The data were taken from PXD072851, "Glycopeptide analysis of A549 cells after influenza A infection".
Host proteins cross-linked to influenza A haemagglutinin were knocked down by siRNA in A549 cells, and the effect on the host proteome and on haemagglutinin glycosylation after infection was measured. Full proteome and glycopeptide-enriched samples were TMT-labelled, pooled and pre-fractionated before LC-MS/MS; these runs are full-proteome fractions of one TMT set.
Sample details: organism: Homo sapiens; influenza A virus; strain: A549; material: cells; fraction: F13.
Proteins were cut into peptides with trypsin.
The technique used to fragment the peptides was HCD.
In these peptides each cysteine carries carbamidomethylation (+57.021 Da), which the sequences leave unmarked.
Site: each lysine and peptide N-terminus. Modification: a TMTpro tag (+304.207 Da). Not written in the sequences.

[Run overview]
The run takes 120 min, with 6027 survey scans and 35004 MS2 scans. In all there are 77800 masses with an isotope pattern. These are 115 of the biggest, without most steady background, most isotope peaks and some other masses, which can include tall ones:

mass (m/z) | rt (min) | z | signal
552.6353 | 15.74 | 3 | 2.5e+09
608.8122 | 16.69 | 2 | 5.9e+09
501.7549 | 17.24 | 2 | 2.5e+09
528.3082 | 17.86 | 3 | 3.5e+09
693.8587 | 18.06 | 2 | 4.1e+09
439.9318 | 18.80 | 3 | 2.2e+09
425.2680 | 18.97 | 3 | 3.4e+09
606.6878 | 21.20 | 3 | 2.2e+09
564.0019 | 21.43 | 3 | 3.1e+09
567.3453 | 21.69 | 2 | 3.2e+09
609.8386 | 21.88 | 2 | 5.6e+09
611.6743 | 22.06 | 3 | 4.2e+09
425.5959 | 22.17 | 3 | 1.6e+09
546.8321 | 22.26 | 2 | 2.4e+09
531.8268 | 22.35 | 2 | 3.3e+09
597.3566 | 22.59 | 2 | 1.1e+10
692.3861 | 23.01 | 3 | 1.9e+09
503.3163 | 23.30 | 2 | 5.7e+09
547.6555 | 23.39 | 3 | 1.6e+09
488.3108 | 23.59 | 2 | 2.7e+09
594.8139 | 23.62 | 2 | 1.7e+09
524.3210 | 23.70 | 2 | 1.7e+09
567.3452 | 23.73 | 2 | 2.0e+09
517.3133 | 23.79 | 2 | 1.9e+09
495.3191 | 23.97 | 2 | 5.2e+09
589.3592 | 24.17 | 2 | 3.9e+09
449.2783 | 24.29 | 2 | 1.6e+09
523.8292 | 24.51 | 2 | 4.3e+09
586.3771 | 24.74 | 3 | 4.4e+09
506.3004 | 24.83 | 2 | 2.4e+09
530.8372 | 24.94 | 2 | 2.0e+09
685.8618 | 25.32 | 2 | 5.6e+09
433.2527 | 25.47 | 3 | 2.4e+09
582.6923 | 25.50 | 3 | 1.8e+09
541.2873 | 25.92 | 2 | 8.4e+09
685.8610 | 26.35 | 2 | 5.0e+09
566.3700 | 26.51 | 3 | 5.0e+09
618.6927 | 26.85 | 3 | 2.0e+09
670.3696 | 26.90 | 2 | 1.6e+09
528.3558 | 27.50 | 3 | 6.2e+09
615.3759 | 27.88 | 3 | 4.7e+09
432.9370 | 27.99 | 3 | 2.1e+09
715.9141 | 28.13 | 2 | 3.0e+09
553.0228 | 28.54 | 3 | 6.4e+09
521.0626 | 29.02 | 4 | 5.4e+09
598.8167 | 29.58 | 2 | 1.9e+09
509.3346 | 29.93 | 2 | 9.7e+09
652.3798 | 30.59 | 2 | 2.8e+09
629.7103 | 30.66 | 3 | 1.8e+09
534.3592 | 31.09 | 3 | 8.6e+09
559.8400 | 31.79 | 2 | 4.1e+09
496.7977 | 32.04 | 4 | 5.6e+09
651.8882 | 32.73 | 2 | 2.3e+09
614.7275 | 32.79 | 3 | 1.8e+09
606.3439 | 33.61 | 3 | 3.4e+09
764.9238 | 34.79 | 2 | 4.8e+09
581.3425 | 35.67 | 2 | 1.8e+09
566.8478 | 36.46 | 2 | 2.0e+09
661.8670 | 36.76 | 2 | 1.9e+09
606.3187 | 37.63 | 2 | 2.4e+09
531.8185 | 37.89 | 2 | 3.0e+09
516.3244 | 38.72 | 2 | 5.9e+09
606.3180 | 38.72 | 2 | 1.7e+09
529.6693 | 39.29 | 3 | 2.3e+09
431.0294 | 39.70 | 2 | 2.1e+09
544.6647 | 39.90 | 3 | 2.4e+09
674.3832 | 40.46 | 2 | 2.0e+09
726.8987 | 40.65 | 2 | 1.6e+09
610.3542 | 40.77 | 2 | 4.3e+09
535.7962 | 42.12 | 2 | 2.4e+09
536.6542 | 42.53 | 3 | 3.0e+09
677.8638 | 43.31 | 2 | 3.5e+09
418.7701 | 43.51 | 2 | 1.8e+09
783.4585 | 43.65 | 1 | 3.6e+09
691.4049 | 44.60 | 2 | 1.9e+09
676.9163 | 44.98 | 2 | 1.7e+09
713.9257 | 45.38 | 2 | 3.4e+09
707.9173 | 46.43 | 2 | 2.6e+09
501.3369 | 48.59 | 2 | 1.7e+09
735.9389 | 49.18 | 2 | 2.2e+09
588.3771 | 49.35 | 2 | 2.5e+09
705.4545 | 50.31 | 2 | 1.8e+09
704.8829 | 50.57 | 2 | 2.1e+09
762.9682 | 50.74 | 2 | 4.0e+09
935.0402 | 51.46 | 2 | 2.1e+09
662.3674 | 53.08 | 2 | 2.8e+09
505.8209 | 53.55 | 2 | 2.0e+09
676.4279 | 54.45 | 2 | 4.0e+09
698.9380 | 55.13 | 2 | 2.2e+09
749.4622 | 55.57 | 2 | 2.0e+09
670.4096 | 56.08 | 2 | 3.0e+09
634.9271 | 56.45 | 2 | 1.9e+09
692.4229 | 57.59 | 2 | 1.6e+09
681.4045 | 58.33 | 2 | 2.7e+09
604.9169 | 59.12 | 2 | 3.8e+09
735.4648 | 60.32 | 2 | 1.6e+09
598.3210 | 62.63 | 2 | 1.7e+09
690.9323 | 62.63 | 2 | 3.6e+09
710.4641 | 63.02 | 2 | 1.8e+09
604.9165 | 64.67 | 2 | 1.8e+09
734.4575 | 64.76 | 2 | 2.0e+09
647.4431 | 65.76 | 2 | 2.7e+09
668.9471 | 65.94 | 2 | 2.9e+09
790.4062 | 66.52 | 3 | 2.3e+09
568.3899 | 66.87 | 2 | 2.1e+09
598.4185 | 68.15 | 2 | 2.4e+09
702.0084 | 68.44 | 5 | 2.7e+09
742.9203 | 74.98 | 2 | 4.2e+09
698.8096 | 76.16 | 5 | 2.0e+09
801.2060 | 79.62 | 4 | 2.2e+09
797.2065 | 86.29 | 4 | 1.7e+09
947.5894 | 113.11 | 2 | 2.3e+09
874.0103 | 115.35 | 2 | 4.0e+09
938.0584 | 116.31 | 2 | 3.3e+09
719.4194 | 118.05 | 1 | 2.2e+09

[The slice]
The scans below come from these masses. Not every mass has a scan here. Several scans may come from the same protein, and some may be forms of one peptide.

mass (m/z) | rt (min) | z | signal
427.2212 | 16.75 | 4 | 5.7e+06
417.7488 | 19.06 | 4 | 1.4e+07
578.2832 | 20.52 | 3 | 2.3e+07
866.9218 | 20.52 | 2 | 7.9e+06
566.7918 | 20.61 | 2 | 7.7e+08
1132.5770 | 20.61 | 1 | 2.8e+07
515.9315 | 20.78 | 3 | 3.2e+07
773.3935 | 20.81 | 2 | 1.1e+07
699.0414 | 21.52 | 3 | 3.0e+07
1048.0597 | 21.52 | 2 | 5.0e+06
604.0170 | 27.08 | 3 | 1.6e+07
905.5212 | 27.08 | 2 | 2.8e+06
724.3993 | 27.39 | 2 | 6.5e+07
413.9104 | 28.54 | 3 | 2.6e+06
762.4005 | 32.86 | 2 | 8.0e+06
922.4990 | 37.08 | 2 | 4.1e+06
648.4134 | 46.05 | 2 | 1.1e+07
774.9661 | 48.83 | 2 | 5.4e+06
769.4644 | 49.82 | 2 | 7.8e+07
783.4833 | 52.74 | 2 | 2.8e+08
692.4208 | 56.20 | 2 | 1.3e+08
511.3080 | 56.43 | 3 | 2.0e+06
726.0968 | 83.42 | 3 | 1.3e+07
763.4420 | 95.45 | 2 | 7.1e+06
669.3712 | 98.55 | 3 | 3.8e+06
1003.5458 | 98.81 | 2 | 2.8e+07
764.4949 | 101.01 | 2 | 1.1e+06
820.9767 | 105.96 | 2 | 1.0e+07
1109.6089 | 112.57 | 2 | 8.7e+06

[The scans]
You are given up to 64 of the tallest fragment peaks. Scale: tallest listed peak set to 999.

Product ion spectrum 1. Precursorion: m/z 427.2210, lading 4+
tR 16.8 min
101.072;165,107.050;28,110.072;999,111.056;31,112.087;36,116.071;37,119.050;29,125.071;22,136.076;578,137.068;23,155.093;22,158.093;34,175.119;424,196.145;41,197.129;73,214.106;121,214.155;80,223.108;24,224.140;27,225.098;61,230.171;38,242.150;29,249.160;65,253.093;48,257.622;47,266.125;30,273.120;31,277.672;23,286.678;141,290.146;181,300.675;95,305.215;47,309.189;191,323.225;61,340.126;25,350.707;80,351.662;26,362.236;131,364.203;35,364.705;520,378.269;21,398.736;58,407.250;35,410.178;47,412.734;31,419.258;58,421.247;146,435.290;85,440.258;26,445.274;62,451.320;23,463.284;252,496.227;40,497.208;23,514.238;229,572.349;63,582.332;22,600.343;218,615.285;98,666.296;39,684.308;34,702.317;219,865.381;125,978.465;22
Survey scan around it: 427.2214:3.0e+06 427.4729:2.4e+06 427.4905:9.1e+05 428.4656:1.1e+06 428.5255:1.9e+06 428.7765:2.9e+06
Proposed sequence: GTHQLYSTSHDR
Match probability: 99%
Marked peaks:
- immonium Q, 101.072
- immonium H, 110.072
- immonium R-NH3, 112.087
- immonium Y, 136.076
- y1-NH3, 158.093
- y1, 175.119
- y3²⁺, 214.106
- internal QL-CO, 214.155
- internal SH, 225.098
- internal QL, 242.150
- internal HD, 253.093
- y4²⁺, 257.622
- internal HQ, 266.125
- y2-NH3, 273.120
- y2, 290.146
- b3²⁺, 300.675
- whole tag, 305.215
- internal SHD, 340.126
- y6²⁺, 351.662
- b1, 362.236
- b4²⁺, 364.705
- y3-NH3, 410.178
- b5-NH3²⁺, 412.734
- b5²⁺, 421.247
- a2, 435.290
- b2-H2O, 445.274
- b2, 463.284
- y4-H2O, 496.227
- y4-NH3, 497.208
- y4, 514.238
- a3, 572.349
- b3-H2O, 582.332
- b3, 600.343
- y5, 615.285
- y6-H2O, 684.308
- y6, 702.317
- y7, 865.381
- y8, 978.465

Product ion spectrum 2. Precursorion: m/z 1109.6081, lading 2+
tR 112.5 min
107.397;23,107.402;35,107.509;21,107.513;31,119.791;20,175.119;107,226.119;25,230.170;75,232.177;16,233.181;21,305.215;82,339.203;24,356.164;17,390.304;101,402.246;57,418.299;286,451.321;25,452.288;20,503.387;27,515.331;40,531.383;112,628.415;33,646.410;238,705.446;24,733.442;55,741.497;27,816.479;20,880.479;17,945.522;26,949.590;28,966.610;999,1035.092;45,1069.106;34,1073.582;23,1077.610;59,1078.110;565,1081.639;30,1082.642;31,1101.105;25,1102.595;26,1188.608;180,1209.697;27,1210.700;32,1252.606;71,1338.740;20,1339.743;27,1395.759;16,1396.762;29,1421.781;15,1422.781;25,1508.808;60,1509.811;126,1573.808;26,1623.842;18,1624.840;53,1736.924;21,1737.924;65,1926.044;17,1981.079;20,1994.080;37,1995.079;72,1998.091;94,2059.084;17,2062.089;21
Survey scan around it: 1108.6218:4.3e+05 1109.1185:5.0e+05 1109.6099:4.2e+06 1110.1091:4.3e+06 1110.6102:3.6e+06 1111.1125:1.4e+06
Proposed sequence: LLDSM[+15.9949]EQDPGALLLGAVR
Match probability: 99%
Marked peaks:
- y1, 175.119
- internal PGA, 226.119
- whole tag, 305.215
- internal PGAL, 339.203
- a1, 390.304
- y4, 402.246
- b1, 418.299
- internal PGALL, 452.288
- a2, 503.387
- y5, 515.331
- b2, 531.383
- y6, 628.415
- b3, 646.410
- a4, 705.446
- b4, 733.442
- y7, 741.497
- b5-CH4SO, 816.479
- b5, 880.479
- b6-CH4SO, 945.522
- y10-NH3, 949.590
- y10, 966.610
- b7-CH4SO, 1073.582
- prec-CH4SO²⁺, 1077.610
- y11, 1081.639
- y11 M+1, 1082.642
- b8-CH4SO, 1188.608
- y12, 1209.697
- y12 M+1, 1210.700
- b8, 1252.606
- y13, 1338.740
- y13 M+1, 1339.743
- y14-CH4SO, 1421.781
- y14-CH4SO M+1, 1422.781
- y15-CH4SO, 1508.808
- y16-CH4SO, 1623.842
- y17-CH4SO, 1736.924

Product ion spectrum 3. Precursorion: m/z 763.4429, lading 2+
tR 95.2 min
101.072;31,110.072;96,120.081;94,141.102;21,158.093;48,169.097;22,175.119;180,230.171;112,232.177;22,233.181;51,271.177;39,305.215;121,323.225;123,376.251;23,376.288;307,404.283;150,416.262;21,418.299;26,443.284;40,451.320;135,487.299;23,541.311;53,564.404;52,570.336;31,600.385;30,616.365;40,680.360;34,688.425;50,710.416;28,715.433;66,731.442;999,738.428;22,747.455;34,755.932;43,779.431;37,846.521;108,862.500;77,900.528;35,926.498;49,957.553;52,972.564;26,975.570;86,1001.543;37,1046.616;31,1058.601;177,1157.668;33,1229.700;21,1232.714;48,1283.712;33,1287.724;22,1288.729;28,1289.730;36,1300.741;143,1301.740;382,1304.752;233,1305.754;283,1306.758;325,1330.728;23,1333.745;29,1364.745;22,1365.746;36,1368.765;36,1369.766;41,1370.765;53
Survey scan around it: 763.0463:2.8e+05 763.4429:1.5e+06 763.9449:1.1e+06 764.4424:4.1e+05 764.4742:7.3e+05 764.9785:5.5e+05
Proposed sequence: VM[+15.9949]EVFLAQLR
Match probability: 99%
Marked peaks:
- immonium Q, 101.072
- immonium F, 120.081
- y1-NH3, 158.093
- y1, 175.119
- y2-NH3, 271.177
- whole tag, 305.215
- a1, 376.288
- b1, 404.283
- y3, 416.262
- y4, 487.299
- y5, 600.385
- b3-CH4SO, 616.365
- b3, 680.360
- b4-CH4SO, 715.433
- prec-CH4SO²⁺, 731.442
- y6, 747.455
- b4, 779.431
- y7, 846.521
- b5-CH4SO, 862.500
- b5, 926.498
- y8-H2O, 957.553
- y8, 975.570
- b7-CH4SO, 1046.616
- y9-CH4SO, 1058.601
- b9-H2O, 1333.745

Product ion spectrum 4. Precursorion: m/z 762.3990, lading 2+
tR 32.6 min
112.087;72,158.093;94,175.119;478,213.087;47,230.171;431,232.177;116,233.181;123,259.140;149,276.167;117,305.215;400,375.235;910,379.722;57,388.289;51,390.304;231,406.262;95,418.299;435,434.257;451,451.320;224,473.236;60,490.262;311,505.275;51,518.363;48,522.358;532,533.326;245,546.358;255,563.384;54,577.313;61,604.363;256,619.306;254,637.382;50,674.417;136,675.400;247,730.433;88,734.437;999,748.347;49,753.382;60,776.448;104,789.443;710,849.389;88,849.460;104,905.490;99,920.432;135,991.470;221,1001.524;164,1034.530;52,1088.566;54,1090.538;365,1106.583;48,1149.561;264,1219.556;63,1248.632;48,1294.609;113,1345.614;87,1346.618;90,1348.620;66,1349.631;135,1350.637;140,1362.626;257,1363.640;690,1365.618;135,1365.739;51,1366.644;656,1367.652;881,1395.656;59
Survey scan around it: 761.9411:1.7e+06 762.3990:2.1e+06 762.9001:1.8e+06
Proposed sequence: EVAATEEDVTR
Match probability: 99%
Marked peaks:
- immonium R-NH3, 112.087
- y1-NH3, 158.093
- y1, 175.119
- y2-NH3, 259.140
- y2, 276.167
- whole tag, 305.215
- y3, 375.235
- a1, 406.262
- b1, 434.257
- y4-NH3, 473.236
- y4, 490.262
- b2, 533.326
- b3, 604.363
- y5, 619.306
- b4, 675.400
- y6, 748.347
- b5, 776.448
- y7, 849.389
- b6, 905.490
- y8, 920.432
- y9, 991.470
- b7, 1034.530
- y10, 1090.538
- b8, 1149.561
- b9, 1248.632

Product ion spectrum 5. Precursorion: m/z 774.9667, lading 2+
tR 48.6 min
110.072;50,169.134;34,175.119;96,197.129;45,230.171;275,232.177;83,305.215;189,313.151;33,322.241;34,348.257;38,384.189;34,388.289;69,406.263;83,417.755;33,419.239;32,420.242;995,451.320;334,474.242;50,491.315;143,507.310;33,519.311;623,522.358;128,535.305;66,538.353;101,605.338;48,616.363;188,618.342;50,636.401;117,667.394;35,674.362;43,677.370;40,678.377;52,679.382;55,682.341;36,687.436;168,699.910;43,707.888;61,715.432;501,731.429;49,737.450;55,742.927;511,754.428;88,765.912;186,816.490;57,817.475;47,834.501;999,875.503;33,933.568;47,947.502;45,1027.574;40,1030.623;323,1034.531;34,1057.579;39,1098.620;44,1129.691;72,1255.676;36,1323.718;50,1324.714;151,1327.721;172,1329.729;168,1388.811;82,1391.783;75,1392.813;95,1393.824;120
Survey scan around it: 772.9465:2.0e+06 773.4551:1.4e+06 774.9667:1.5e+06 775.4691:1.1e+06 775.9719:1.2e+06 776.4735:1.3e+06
Proposed sequence: DVPVPTNAK
Match probability: 99%
Marked peaks:
- internal VP-CO, 169.134
- internal VP, 197.129
- whole tag, 305.215
- internal PTN, 313.151
- internal PTNA, 384.189
- y5²⁺, 417.755
- b1, 420.242
- y1, 451.320
- a2, 491.315
- b2, 519.311
- y2, 522.358
- b3, 616.363
- y3, 636.401
- a4, 687.436
- b4, 715.432
- y4, 737.450
- y5-H2O, 816.490
- y5-NH3, 817.475
- y5, 834.501
- y6, 933.568
- b7, 1027.574
- y7, 1030.623
- b8, 1098.620
- y8, 1129.691

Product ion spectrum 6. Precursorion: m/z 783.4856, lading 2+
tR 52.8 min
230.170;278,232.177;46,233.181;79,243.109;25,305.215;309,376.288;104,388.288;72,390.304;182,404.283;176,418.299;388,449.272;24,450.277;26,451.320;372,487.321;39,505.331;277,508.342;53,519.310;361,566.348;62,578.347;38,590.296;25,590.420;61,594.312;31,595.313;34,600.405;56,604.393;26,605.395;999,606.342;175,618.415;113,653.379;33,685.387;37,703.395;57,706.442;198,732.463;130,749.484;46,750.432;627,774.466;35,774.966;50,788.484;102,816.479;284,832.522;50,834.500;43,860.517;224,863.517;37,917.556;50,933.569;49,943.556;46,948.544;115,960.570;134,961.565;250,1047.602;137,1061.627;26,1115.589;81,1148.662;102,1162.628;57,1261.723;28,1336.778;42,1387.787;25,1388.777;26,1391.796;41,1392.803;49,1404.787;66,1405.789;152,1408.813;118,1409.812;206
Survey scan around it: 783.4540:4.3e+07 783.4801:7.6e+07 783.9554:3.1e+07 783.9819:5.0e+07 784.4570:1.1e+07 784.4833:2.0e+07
Proposed sequence: ISINQTPGK
Match probability: 90%
Marked peaks:
- internal NQ, 243.109
- whole tag, 305.215
- a1, 390.304
- b1, 418.299
- y1, 451.320
- b2-H2O, 487.321
- b2, 505.331
- y2, 508.342
- a3, 590.420
- b3-H2O, 600.405
- y3, 605.395
- b3, 618.415
- y4, 706.442
- b4, 732.463
- prec-NH3²⁺, 774.966
- a5, 832.522
- y5, 834.500
- b5, 860.517
- a6, 933.569
- b6-H2O, 943.556
- y6, 948.544
- b6, 961.565
- y7, 1061.627
- y8, 1148.662

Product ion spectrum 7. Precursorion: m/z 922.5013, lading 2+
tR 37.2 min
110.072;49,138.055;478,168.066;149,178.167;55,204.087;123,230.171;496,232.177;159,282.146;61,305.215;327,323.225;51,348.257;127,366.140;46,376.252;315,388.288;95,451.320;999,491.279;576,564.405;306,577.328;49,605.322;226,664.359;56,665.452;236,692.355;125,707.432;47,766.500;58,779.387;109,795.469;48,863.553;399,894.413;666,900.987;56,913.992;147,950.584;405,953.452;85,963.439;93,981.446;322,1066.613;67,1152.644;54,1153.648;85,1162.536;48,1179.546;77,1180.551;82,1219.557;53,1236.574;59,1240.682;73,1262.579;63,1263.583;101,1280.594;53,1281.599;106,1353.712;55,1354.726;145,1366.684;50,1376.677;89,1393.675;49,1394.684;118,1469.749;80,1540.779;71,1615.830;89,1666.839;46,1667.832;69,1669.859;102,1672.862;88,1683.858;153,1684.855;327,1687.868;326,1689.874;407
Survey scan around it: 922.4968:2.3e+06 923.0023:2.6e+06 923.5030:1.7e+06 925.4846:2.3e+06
Proposed sequence: ADNSSDSPTTLK
Match probability: 99%
Marked peaks:
- whole tag, 305.215
- a1, 348.257
- b1, 376.252
- y1, 451.320
- b2, 491.279
- y2, 564.405
- a3, 577.328
- b3, 605.322
- a4, 664.359
- y3, 665.452
- b4, 692.355
- y4, 766.500
- b5, 779.387
- y5, 863.553
- b6, 894.413
- prec-NH3²⁺, 913.992
- y6, 950.584
- a7, 953.452
- b7-H2O, 963.439
- b7, 981.446
- y8, 1152.644
- b9, 1179.546
- b9 M+1, 1180.551
- b10-H2O, 1262.579
- b10, 1280.594
- y10, 1353.712
- b11, 1393.675

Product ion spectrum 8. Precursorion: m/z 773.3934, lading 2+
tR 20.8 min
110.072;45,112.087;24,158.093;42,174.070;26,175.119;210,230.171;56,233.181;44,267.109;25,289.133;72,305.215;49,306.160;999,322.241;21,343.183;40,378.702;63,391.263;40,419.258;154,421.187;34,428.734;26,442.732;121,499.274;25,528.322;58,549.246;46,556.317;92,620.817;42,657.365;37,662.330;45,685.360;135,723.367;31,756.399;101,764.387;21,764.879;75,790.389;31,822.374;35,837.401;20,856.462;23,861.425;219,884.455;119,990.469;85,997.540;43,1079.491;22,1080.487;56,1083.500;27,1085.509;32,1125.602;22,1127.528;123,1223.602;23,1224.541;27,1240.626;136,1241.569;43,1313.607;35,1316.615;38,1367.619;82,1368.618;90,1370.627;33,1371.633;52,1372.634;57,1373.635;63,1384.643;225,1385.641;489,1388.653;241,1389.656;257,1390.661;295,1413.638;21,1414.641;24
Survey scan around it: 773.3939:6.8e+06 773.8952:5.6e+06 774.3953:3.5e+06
Proposed sequence: NHEAQIQDMR
Match probability: 99%
Marked peaks:
- immonium H, 110.072
- immonium R-NH3, 112.087
- y1-NH3, 158.093
- y1, 175.119
- internal HE, 267.109
- y2-NH3, 289.133
- whole tag, 305.215
- y2, 306.160
- a1, 391.263
- b1, 419.258
- y3, 421.187
- b5²⁺, 442.732
- b6²⁺, 499.274
- a2, 528.322
- y4, 549.246
- b2, 556.317
- b8²⁺, 620.817
- a3, 657.365
- y5, 662.330
- b3, 685.360
- b4, 756.399
- prec-H2O²⁺, 764.387
- prec-NH3²⁺, 764.879
- y6, 790.389
- a5, 856.462
- y7, 861.425
- b5, 884.455
- y8, 990.469
- b6, 997.540
- b7, 1125.602
- y9, 1127.528
- b8-NH3, 1223.602
- b8, 1240.626

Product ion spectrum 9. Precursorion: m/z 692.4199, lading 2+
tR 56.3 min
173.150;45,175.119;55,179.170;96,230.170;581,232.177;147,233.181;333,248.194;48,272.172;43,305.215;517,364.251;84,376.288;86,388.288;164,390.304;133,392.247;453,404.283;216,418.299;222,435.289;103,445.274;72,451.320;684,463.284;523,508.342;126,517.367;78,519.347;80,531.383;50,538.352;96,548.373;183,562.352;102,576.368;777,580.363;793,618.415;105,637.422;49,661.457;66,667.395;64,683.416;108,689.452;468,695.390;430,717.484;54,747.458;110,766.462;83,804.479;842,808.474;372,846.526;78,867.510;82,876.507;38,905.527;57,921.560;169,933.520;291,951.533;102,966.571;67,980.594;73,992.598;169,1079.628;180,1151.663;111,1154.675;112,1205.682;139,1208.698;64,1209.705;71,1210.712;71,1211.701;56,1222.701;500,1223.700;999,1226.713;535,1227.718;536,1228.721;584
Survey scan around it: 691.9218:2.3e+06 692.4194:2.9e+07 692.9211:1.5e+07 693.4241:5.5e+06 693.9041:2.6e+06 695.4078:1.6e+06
Proposed sequence: SALLDEK
Match probability: 99%
Marked peaks:
- whole tag, 305.215
- a1, 364.251
- b1, 392.247
- a2, 435.289
- b2-H2O, 445.274
- y1, 451.320
- b2, 463.284
- a3, 548.373
- y2-H2O, 562.352
- b3, 576.368
- y2, 580.363
- a4, 661.457
- prec-H2O²⁺, 683.416
- b4, 689.452
- y3, 695.390
- b5, 804.479
- y4, 808.474
- a6, 905.527
- y5, 921.560
- b6, 933.520
- y6, 992.598

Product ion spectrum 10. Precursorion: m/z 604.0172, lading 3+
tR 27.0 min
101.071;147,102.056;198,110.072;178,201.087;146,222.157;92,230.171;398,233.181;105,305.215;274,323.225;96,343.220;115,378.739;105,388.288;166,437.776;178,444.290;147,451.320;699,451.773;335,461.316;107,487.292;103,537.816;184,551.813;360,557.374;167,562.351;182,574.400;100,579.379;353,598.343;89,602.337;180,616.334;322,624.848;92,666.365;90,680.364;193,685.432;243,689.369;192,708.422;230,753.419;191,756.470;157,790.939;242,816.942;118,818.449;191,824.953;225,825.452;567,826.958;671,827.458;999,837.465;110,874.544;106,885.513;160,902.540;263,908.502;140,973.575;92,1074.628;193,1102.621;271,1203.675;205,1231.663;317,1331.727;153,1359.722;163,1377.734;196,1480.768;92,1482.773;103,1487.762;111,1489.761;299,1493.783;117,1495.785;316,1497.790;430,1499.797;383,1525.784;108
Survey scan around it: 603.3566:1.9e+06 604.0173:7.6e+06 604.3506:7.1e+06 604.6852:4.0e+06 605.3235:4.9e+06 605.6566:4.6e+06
Proposed sequence: RLQAEAEEQK
Match probability: 99%
Marked peaks:
- immonium Q, 101.071
- immonium E, 102.056
- whole tag, 305.215
- b3-NH3²⁺, 343.220
- b4-NH3²⁺, 378.739
- y1, 451.320
- b5²⁺, 451.773
- b1, 461.316
- b6²⁺, 487.292
- b7²⁺, 551.813
- b2-NH3, 557.374
- y2-NH3, 562.351
- b2, 574.400
- y2, 579.379
- prec-NH3³⁺, 598.343
- b8²⁺, 616.334
- y9-H2O²⁺, 666.365
- b9²⁺, 680.364
- b3-NH3, 685.432
- y3, 708.422
- b4-NH3, 756.470
- y4, 837.465
- a5, 874.544
- b5-NH3, 885.513
- b5, 902.540
- y5, 908.502
- b6, 973.575
- a7, 1074.628
- b7, 1102.621
- a8, 1203.675
- b8, 1231.663
- a9, 1331.727
- b9, 1359.722

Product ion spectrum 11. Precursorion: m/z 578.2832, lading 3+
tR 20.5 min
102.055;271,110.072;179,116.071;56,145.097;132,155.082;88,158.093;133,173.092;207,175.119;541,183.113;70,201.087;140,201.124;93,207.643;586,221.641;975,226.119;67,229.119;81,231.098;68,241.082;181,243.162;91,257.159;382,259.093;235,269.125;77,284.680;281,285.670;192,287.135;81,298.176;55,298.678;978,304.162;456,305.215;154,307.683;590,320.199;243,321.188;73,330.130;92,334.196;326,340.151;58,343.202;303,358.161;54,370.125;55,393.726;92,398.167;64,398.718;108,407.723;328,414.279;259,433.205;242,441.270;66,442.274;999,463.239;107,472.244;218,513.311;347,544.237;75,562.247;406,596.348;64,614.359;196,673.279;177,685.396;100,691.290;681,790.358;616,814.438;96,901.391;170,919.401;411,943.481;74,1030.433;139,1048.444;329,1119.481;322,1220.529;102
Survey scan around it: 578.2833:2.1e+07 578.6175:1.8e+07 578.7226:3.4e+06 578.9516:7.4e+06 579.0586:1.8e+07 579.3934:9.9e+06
Proposed sequence: HATAEEVEEEER
Match probability: 99%
Marked peaks:
- immonium E, 102.055
- immonium H, 110.072
- internal AT-CO, 145.097
- internal AT-H2O, 155.082
- y1-NH3, 158.093
- internal AT, 173.092
- y1, 175.119
- internal AE, 201.087
- internal EV-CO, 201.124
- b1²⁺, 221.641
- internal EV, 229.119
- internal EE-CO, 231.098
- internal EE-H2O, 241.082
- b2²⁺, 257.159
- internal EE, 259.093
- y2-NH3, 287.135
- b3-H2O²⁺, 298.678
- y2, 304.162
- whole tag, 305.215
- b3²⁺, 307.683
- internal AEE, 330.130
- b4-H2O²⁺, 334.196
- internal EEV-H2O, 340.151
- b4²⁺, 343.202
- internal EEV, 358.161
- b5-H2O²⁺, 398.718
- b5²⁺, 407.723
- a1, 414.279
- y3, 433.205
- b1, 442.274
- b6-H2O²⁺, 463.239
- b6²⁺, 472.244
- b2, 513.311
- y4-H2O, 544.237
- y4, 562.247
- b3-H2O, 596.348
- b3, 614.359
- y5-H2O, 673.279
- b4, 685.396
- y5, 691.290
- y6, 790.358
- b5, 814.438
- y7-H2O, 901.391
- y7, 919.401
- b6, 943.481
- y8-H2O, 1030.433
- y8, 1048.444
- y9, 1119.481
- y10, 1220.529

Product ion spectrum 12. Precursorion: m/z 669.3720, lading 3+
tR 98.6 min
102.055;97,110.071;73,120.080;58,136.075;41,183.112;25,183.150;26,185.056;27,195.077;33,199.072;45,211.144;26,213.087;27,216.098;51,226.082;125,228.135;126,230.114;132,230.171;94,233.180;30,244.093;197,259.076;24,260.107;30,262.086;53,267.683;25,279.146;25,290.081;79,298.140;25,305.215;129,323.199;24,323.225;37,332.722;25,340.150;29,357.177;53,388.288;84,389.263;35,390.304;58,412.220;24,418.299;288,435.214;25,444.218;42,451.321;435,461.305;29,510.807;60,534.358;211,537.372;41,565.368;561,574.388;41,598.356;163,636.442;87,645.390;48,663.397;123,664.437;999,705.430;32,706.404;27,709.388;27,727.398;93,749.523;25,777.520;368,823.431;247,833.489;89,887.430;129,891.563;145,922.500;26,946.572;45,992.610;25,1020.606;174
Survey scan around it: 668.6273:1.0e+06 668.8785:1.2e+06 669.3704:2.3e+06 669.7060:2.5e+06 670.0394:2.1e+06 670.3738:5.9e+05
Proposed sequence: LFVINEVCEM[+15.9949]K
Match probability: 99%
Marked peaks:
- immonium E, 102.055
- immonium F, 120.080
- internal NE-CO, 216.098
- internal NE-H2O, 226.082
- internal IN, 228.135
- internal NE, 244.093
- internal VC, 260.107
- internal CE-CO, 262.086
- internal CE, 290.081
- whole tag, 305.215
- internal INE, 357.177
- a1, 390.304
- y4-CH4SO²⁺, 412.220
- b1, 418.299
- y4-H2O²⁺, 435.214
- y4²⁺, 444.218
- y1, 451.321
- y2-CH4SO, 534.358
- a2, 537.372
- b2, 565.368
- y2, 598.356
- a3, 636.442
- y3-CH4SO, 663.397
- b3, 664.437
- y3-H2O, 709.388
- y3, 727.398
- a4, 749.523
- b4, 777.520
- y4-CH4SO, 823.431
- y4, 887.430
- b5, 891.563
- y5-CH4SO, 922.500
- a6, 992.610
- b6, 1020.606

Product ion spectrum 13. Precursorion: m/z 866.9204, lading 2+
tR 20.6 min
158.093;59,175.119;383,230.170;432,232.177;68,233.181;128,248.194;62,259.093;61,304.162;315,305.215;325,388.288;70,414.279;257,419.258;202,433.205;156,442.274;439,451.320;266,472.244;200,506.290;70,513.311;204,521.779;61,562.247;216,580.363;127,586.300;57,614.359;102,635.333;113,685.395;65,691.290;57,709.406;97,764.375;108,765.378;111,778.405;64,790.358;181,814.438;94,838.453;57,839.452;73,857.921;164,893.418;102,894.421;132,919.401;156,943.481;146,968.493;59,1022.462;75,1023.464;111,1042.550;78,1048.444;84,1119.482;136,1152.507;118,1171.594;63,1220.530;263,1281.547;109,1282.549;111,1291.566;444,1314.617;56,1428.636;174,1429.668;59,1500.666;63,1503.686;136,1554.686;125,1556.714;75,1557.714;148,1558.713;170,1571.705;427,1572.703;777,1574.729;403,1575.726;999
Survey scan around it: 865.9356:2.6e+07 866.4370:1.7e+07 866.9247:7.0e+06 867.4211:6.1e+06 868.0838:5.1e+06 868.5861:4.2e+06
Same neutral mass as scan 11, at another charge and at about the same time. Recurring here: scan 11's y3, y4, y5, y6, y7, y8, y9 and y10.
Proposed sequence: HATAEEVEEEER
Match probability: 99%
Marked peaks:
- y1-NH3, 158.093
- y1, 175.119
- internal EE, 259.093
- y2, 304.162
- whole tag, 305.215
- a1, 414.279
- y3, 433.205
- b1, 442.274
- b6²⁺, 472.244
- b2, 513.311
- b7²⁺, 521.779
- y4, 562.247
- b8²⁺, 586.300
- b3, 614.359
- b4, 685.395
- y5, 691.290
- y6, 790.358
- b5, 814.438
- prec-H2O²⁺, 857.921
- y7, 919.401
- b6, 943.481
- b7, 1042.550
- y8, 1048.444
- y9, 1119.482
- b8, 1171.594
- y10, 1220.530
- y11, 1291.566
- b10, 1429.668
- b11, 1558.713

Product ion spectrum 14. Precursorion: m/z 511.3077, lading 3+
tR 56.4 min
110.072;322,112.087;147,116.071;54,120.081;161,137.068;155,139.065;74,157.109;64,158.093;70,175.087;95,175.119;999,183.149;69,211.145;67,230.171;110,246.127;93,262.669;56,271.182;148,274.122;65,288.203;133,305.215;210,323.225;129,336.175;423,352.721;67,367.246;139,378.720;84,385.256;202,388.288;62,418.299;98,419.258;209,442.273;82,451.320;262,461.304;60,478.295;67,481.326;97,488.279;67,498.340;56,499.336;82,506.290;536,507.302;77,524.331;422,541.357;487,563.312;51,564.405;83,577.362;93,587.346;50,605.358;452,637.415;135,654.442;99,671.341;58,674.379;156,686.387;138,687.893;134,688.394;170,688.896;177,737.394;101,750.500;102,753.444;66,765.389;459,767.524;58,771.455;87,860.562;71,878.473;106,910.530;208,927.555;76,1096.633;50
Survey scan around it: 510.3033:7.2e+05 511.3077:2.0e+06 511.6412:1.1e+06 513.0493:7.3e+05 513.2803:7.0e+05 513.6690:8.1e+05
Proposed sequence: NSVCIIPLRR
Match probability: 99%
Marked peaks:
- immonium R-NH3, 112.087
- y1-H2O, 157.109
- y1-NH3, 158.093
- y1, 175.119
- internal IP-CO, 183.149
- internal IP, 211.145
- internal CI-CO, 246.127
- y4-NH3²⁺, 262.669
- y4²⁺, 271.182
- internal CI, 274.122
- whole tag, 305.215
- internal PLR, 367.246
- b1, 419.258
- a2, 478.295
- b2-H2O, 488.279
- b2, 506.290
- y4-NH3, 524.331
- y4, 541.357
- a3, 577.362
- b3-H2O, 587.346
- b3, 605.358
- y5-NH3, 637.415
- y5, 654.442
- a4, 737.394
- y6-NH3, 750.500
- b4, 765.389
- y6, 767.524
- b5, 878.473
- y7-NH3, 910.530
- y7, 927.555
- y9-NH3, 1096.633

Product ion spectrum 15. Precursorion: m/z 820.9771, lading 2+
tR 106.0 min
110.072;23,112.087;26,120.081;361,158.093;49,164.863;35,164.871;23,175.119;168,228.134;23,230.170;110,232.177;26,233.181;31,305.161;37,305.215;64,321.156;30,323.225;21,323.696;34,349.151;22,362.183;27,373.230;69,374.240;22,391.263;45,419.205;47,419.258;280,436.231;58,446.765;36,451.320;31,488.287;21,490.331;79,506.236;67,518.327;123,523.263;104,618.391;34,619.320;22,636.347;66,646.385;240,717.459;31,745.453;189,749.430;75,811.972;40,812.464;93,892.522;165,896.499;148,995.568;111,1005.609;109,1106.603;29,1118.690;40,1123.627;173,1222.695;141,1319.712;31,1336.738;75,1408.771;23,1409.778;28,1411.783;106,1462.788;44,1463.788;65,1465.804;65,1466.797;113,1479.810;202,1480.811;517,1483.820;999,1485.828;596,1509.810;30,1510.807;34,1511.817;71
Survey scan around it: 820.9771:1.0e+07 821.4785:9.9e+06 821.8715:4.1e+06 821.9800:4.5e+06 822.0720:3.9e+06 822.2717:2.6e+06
Proposed sequence: NVQVFLISGGFR
Match probability: 99%
Marked peaks:
- immonium R-NH3, 112.087
- immonium F, 120.081
- y1-NH3, 158.093
- y1, 175.119
- internal VQ, 228.134
- y2-NH3, 305.161
- whole tag, 305.215
- internal SGGF, 349.151
- y3-NH3, 362.183
- a1, 391.263
- y4-NH3, 419.205
- b1, 419.258
- y4, 436.231
- internal QVFL, 488.287
- a2, 490.331
- y5-NH3, 506.236
- b2, 518.327
- y5, 523.263
- a3, 618.391
- y6-NH3, 619.320
- y6, 636.347
- b3, 646.385
- a4, 717.459
- b4, 745.453
- y7, 749.430
- prec-H2O²⁺, 811.972
- prec-NH3²⁺, 812.464
- b5, 892.522
- y8, 896.499
- y9, 995.568
- b6, 1005.609
- y10-NH3, 1106.603
- b7, 1118.690
- y10, 1123.627
- y11, 1222.695

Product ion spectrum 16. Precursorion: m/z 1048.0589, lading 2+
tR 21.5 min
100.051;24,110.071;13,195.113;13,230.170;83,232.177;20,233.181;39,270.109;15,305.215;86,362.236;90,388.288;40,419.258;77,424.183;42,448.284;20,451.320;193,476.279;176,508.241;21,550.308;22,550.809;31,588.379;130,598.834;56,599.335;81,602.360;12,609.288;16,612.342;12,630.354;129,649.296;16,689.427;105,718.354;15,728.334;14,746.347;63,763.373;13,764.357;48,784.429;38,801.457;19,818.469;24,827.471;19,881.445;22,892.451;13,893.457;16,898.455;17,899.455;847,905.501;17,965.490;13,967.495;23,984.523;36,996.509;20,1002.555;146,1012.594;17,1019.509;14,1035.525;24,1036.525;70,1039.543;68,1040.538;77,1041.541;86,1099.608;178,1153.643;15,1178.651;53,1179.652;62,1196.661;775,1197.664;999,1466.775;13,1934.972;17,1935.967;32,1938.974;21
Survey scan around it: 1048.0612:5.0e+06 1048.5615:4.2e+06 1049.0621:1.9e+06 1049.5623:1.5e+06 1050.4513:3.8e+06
Proposed sequence: GGGPGPGDPPPSETHK
Match probability: 99%
Marked peaks:
- immonium H, 110.071
- internal PP, 195.113
- internal PGD, 270.109
- whole tag, 305.215
- b1, 362.236
- b2, 419.258
- internal PGPGD, 424.183
- a3, 448.284
- y1, 451.320
- b3, 476.279
- internal PPPSE, 508.241
- y2, 588.379
- y8²⁺, 598.834
- y8²⁺ M+1, 599.335
- a5, 602.360
- internal PPPSET, 609.288
- b5-H2O, 612.342
- b5, 630.354
- internal PPSETH, 649.296
- y3, 689.427
- b7, 784.429
- y4, 818.469
- b8-H2O, 881.445
- b8, 899.455
- y5, 905.501
- b9, 996.509
- y6, 1002.555
- prec-NH3²⁺, 1039.543
- y7, 1099.608
- y8-H2O, 1178.651
- y8-H2O M+1, 1179.652
- y8, 1196.661
- y8 M+1, 1197.664

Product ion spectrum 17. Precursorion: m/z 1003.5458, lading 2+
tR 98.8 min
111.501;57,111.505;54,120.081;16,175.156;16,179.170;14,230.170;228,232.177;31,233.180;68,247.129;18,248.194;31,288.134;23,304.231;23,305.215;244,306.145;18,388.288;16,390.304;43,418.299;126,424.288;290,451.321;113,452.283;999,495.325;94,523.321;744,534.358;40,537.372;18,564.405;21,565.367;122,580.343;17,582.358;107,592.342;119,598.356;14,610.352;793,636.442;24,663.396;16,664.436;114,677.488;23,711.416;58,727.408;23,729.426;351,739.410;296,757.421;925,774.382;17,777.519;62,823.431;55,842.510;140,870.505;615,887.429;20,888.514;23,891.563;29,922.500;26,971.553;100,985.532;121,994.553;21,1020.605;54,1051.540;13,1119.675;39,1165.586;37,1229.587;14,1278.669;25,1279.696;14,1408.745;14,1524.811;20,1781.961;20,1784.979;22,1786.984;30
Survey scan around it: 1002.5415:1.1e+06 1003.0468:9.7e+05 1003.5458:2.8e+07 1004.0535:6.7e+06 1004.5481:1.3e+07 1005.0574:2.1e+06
The same neutral mass as scan 12, at another charge and at about the same time. Recurring here: scan 12's b2, b3, b4, b5, b6, y1, y2 and y4.
Proposed sequence: LFVINEVCEM[+15.9949]K
Match probability: 90%
Marked peaks:
- immonium F, 120.081
- whole tag, 305.215
- a1, 390.304
- b1, 418.299
- y1, 451.321
- y2-CH4SO, 534.358
- a2, 537.372
- b2, 565.367
- y2-H2O, 580.343
- y2, 598.356
- a3, 636.442
- y3-CH4SO, 663.396
- b3, 664.436
- b4, 777.519
- y4-CH4SO, 823.431
- y4, 887.429
- b5, 891.563
- y5-CH4SO, 922.500
- prec-CH4SO²⁺, 971.553
- prec-H2O²⁺, 994.553
- b6, 1020.605
- y6-CH4SO, 1051.540
- b7, 1119.675
- y7-CH4SO, 1165.586
- y7, 1229.587
- y8-CH4SO, 1278.669
- b8, 1279.696
- b9, 1408.745
- y10-CH4SO, 1524.811

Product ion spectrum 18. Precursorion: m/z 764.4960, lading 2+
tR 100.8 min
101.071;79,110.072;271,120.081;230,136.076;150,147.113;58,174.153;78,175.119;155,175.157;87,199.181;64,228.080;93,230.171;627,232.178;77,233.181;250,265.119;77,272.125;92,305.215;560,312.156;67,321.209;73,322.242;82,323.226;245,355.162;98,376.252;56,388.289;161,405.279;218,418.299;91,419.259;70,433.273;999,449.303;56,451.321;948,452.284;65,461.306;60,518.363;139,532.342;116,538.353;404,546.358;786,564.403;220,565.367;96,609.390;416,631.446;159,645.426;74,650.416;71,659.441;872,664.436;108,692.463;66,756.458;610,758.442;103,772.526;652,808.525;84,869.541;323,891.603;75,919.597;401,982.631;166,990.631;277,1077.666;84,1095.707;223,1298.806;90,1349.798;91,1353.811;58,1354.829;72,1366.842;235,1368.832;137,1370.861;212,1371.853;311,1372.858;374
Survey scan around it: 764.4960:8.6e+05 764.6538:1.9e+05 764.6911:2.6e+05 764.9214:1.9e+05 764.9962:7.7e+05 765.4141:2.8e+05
Proposed sequence: QLLLFASK
Match probability: 99%
Marked peaks:
- immonium Q, 101.071
- immonium F, 120.081
- whole tag, 305.215
- a1, 405.279
- b1, 433.273
- y1, 451.321
- a2, 518.363
- y2, 538.353
- b2, 546.358
- y3, 609.390
- a3, 631.446
- b3, 659.441
- y4, 756.458
- b4, 772.526
- y5, 869.541
- a5, 891.603
- b5, 919.597
- y6, 982.631
- b6, 990.631
- b7, 1077.666
- y7, 1095.707

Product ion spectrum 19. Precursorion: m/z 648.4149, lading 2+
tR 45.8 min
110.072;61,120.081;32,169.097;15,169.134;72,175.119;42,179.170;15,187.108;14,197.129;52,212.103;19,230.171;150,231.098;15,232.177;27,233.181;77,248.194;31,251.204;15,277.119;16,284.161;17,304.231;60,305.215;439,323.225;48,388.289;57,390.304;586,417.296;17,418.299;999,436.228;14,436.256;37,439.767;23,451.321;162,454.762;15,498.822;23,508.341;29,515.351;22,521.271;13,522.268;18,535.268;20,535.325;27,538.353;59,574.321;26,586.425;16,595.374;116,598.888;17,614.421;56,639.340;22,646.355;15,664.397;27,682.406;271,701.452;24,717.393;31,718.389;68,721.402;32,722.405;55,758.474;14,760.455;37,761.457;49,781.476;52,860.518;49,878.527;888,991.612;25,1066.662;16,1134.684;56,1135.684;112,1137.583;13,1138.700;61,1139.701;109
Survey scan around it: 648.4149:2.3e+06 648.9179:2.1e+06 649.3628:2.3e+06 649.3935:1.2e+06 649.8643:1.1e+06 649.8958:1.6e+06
Proposed sequence: IPVSGSK
Match probability: 99%
Marked peaks:
- internal VS-H2O, 169.097
- internal PV-CO, 169.134
- internal VS, 187.108
- internal PV, 197.129
- internal PVS, 284.161
- whole tag, 305.215
- a1, 390.304
- b1, 418.299
- y6²⁺, 439.767
- y1, 451.321
- b2, 515.351
- y2, 538.353
- a3, 586.425
- y3, 595.374
- b3, 614.421
- y4-H2O, 664.397
- y4, 682.406
- b4, 701.452
- b5, 758.474
- y5, 781.476
- y6-H2O, 860.518
- y6, 878.527

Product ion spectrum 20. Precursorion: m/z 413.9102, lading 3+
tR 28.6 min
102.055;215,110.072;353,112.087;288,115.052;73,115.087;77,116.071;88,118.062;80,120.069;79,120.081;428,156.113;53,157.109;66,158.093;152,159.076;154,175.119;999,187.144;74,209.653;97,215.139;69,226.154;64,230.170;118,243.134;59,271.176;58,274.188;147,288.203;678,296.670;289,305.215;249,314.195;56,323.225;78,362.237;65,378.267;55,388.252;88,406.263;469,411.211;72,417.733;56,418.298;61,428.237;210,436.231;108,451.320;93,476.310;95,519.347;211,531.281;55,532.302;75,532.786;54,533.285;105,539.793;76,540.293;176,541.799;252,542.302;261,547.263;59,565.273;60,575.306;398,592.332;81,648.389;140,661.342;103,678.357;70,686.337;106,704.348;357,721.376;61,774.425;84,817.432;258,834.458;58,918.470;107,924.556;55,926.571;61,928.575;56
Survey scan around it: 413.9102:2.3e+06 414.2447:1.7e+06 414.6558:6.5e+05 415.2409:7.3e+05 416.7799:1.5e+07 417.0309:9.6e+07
Proposed sequence: TLEFNRR
Match probability: 98%
Marked peaks:
- immonium E, 102.055
- immonium R-NH3, 112.087
- immonium F, 120.081
- y1-H2O, 157.109
- y1-NH3, 158.093
- y1, 175.119
- internal LE-CO, 215.139
- internal LE, 243.134
- y4²⁺, 296.670
- whole tag, 305.215
- y2-NH3, 314.195
- a1, 378.267
- b1, 406.263
- y6²⁺, 417.733
- y3-NH3, 428.237
- b2, 519.347
- internal EFNR, 547.263
- y4-NH3, 575.306
- y4, 592.332
- b3, 648.389
- y5-NH3, 704.348
- y5, 721.376
- y6-NH3, 817.432
- y6, 834.458

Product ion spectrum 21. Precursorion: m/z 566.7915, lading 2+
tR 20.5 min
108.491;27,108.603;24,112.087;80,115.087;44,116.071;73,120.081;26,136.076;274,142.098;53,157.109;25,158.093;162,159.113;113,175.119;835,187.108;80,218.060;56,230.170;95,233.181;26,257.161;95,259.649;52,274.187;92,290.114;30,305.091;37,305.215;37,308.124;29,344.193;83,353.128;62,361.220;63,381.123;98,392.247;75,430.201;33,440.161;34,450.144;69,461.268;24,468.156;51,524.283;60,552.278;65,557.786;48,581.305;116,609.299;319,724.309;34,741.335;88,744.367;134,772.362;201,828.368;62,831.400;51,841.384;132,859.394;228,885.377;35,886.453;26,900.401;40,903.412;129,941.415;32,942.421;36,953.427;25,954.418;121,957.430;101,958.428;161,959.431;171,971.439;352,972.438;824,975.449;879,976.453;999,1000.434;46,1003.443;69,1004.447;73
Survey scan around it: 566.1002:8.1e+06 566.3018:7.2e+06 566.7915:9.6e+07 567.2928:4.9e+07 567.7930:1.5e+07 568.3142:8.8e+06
Proposed sequence: SCGYSVR
Match probability: 99%
Marked peaks:
- immonium R-NH3, 112.087
- immonium Y, 136.076
- y1-H2O, 157.109
- y1-NH3, 158.093
- y1, 175.119
- y2-NH3, 257.161
- y2, 274.187
- internal GYS-H2O, 290.114
- whole tag, 305.215
- internal GYS, 308.124
- y3-NH3, 344.193
- y3, 361.220
- internal CGY, 381.123
- b1, 392.247
- internal CGYS, 468.156
- y4, 524.283
- b2, 552.278
- prec-H2O²⁺, 557.786
- y5, 581.305
- b3, 609.299
- y6-NH3, 724.309
- y6, 741.335
- a4, 744.367
- b4, 772.362
- a5, 831.400
- b5-H2O, 841.384
- b5, 859.394

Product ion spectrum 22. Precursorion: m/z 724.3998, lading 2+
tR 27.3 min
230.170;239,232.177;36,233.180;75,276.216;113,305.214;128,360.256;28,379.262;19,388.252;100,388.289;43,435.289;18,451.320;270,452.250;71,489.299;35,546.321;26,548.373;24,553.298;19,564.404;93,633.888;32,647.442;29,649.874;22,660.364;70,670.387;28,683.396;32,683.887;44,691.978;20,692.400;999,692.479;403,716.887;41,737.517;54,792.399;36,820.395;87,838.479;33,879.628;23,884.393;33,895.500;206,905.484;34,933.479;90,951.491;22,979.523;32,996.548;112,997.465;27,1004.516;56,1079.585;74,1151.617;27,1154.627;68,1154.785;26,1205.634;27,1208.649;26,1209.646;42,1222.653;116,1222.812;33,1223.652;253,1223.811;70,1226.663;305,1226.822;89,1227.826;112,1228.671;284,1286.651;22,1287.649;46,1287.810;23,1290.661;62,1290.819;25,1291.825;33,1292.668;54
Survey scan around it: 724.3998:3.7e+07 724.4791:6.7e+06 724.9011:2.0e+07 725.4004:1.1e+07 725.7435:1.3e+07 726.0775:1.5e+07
Proposed sequence: M[+15.9949]TGNCLK
Match probability: 99%
Marked peaks:
- whole tag, 305.214
- y1, 451.320
- b1, 452.250
- b2-CH4SO, 489.299
- b3-CH4SO, 546.321
- b2, 553.298
- y2, 564.404
- b4-CH4SO, 660.364
- prec-CH4SO²⁺, 692.400
- b5-CH4SO, 820.395
- y4, 838.479
- b5, 884.393
- y5, 895.500
- b6-CH4SO, 933.479
- y6-NH3, 979.523
- y6, 996.548

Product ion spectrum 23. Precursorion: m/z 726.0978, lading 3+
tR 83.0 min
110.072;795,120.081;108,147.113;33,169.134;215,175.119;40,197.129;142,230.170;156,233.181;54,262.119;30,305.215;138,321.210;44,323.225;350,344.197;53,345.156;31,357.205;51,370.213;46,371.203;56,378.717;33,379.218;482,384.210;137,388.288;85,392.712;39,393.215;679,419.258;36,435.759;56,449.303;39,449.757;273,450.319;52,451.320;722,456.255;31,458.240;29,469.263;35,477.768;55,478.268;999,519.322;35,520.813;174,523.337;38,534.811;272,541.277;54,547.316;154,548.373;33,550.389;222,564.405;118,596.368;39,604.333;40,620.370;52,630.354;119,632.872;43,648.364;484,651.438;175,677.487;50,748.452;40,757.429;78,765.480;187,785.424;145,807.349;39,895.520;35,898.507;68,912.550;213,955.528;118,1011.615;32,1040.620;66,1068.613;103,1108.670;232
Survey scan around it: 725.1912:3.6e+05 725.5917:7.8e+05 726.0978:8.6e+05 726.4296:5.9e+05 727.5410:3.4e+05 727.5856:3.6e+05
Proposed sequence: GGQTHLGLPVFNTVK
Match probability: 99%
Marked peaks:
- immonium H, 110.072
- immonium F, 120.081
- internal PV-CO, 169.134
- internal PV, 197.129
- internal FN, 262.119
- whole tag, 305.215
- internal PVF, 344.197
- b5-H2O²⁺, 384.210
- b5²⁺, 393.215
- b2, 419.258
- b6²⁺, 449.757
- y1, 451.320
- internal PVFN, 458.240
- b7-H2O²⁺, 469.263
- b7²⁺, 478.268
- a3, 519.322
- b8²⁺, 534.811
- b3, 547.316
- y2, 550.389
- a4, 620.370
- b4-H2O, 630.354
- b10²⁺, 632.872
- b4, 648.364
- y3, 651.438
- y4-NH3, 748.452
- a5, 757.429
- y4, 765.480
- b5, 785.424
- y5-NH3, 895.520
- b6, 898.507
- y5, 912.550
- b7, 955.528
- y6, 1011.615
- a8, 1040.620
- b8, 1068.613
- y7, 1108.670

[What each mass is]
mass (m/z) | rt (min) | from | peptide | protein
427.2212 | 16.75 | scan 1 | GTHQLYSTSHDR | RRP9
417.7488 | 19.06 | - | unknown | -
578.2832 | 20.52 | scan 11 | HATAEEVEEEER | BRIX1
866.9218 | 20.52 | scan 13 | HATAEEVEEEER | BRIX1
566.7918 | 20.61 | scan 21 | SCGYSVR | DHX9
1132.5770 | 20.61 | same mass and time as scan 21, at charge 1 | SCGYSVR | DHX9
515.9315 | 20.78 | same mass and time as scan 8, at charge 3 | NHEAQIQDMR | MYH10
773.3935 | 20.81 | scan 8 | NHEAQIQDMR | MYH10
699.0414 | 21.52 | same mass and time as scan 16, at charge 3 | GGGPGPGDPPPSETHK | RRAS
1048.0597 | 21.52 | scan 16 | GGGPGPGDPPPSETHK | RRAS
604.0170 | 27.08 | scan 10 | RLQAEAEEQK | LMO7
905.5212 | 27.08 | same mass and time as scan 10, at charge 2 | RLQAEAEEQK | LMO7
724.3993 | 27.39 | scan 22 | M[+15.9949]TGNCLK | BRIX1
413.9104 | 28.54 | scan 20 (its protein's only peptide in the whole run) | TLEFNRR | POP1 (rests on one peptide)
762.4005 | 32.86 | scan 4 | EVAATEEDVTR | LMO7
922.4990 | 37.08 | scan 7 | ADNSSDSPTTLK | TASOR2
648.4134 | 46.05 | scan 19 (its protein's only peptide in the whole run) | IPVSGSK | COA1 (rests on one peptide)
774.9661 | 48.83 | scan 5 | DVPVPTNAK | TASOR2
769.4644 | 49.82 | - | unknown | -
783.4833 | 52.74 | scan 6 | ISINQTPGK | LMO7
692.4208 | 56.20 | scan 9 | SALLDEK | MYH10 (or a close relative)
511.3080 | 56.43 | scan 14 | NSVCIIPLRR | RRP9
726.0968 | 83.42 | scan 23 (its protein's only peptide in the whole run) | GGQTHLGLPVFNTVK | SUCLG1 (rests on one peptide)
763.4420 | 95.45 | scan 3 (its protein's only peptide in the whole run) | VM[+15.9949]EVFLAQLR | PIGS (rests on one peptide)
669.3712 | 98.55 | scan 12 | LFVINEVCEM[+15.9949]K | BRIX1
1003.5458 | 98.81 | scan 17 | LFVINEVCEM[+15.9949]K | BRIX1
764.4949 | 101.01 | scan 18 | QLLLFASK | DHX9
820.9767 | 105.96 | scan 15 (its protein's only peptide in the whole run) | NVQVFLISGGFR | PSPH (rests on one peptide)
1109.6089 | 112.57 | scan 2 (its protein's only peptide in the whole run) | LLDSM[+15.9949]EQDPGALLLGAVR | MON1B (rests on one peptide)

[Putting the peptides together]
- Scans 1 and 14: 2 peptides of U3 small nucleolar RNA-interacting protein 2 (RRP9, O43818). These scans cover residues 252-263 and 457-466 of its 475 residues.
- Scans 4, 6 and 10: 3 peptides of LIM domain only protein 7 (LMO7, Q8WWI1). These scans cover residues 975-985, 1043-1051 and 1362-1371 of its 1683 residues.
- Scans 5 and 7: 2 peptides of Protein TASOR 2 (TASOR2, Q5VWN6). These scans cover residues 378-389 and 428-436 of its 2430 residues.
- Scans 8 and 9: 2 peptides of Myosin-10 (MYH10, P35580). These scans cover residues 1189-1198 and 1725-1731 of its 1976 residues. 1 of the peptides could also come from a close relative.
- Scans 11, 12, 13, 17 and 22: 3 peptides of Ribosome biogenesis protein BRX1 homolog (BRIX1, Q8TDN6). These scans cover residues 33-44, 100-110 and 154-160 of its 353 residues.
- Scans 18 and 21: 2 peptides of ATP-dependent RNA helicase A (DHX9, Q08211). These scans cover residues 468-474 and 1066-1073 of its 1270 residues.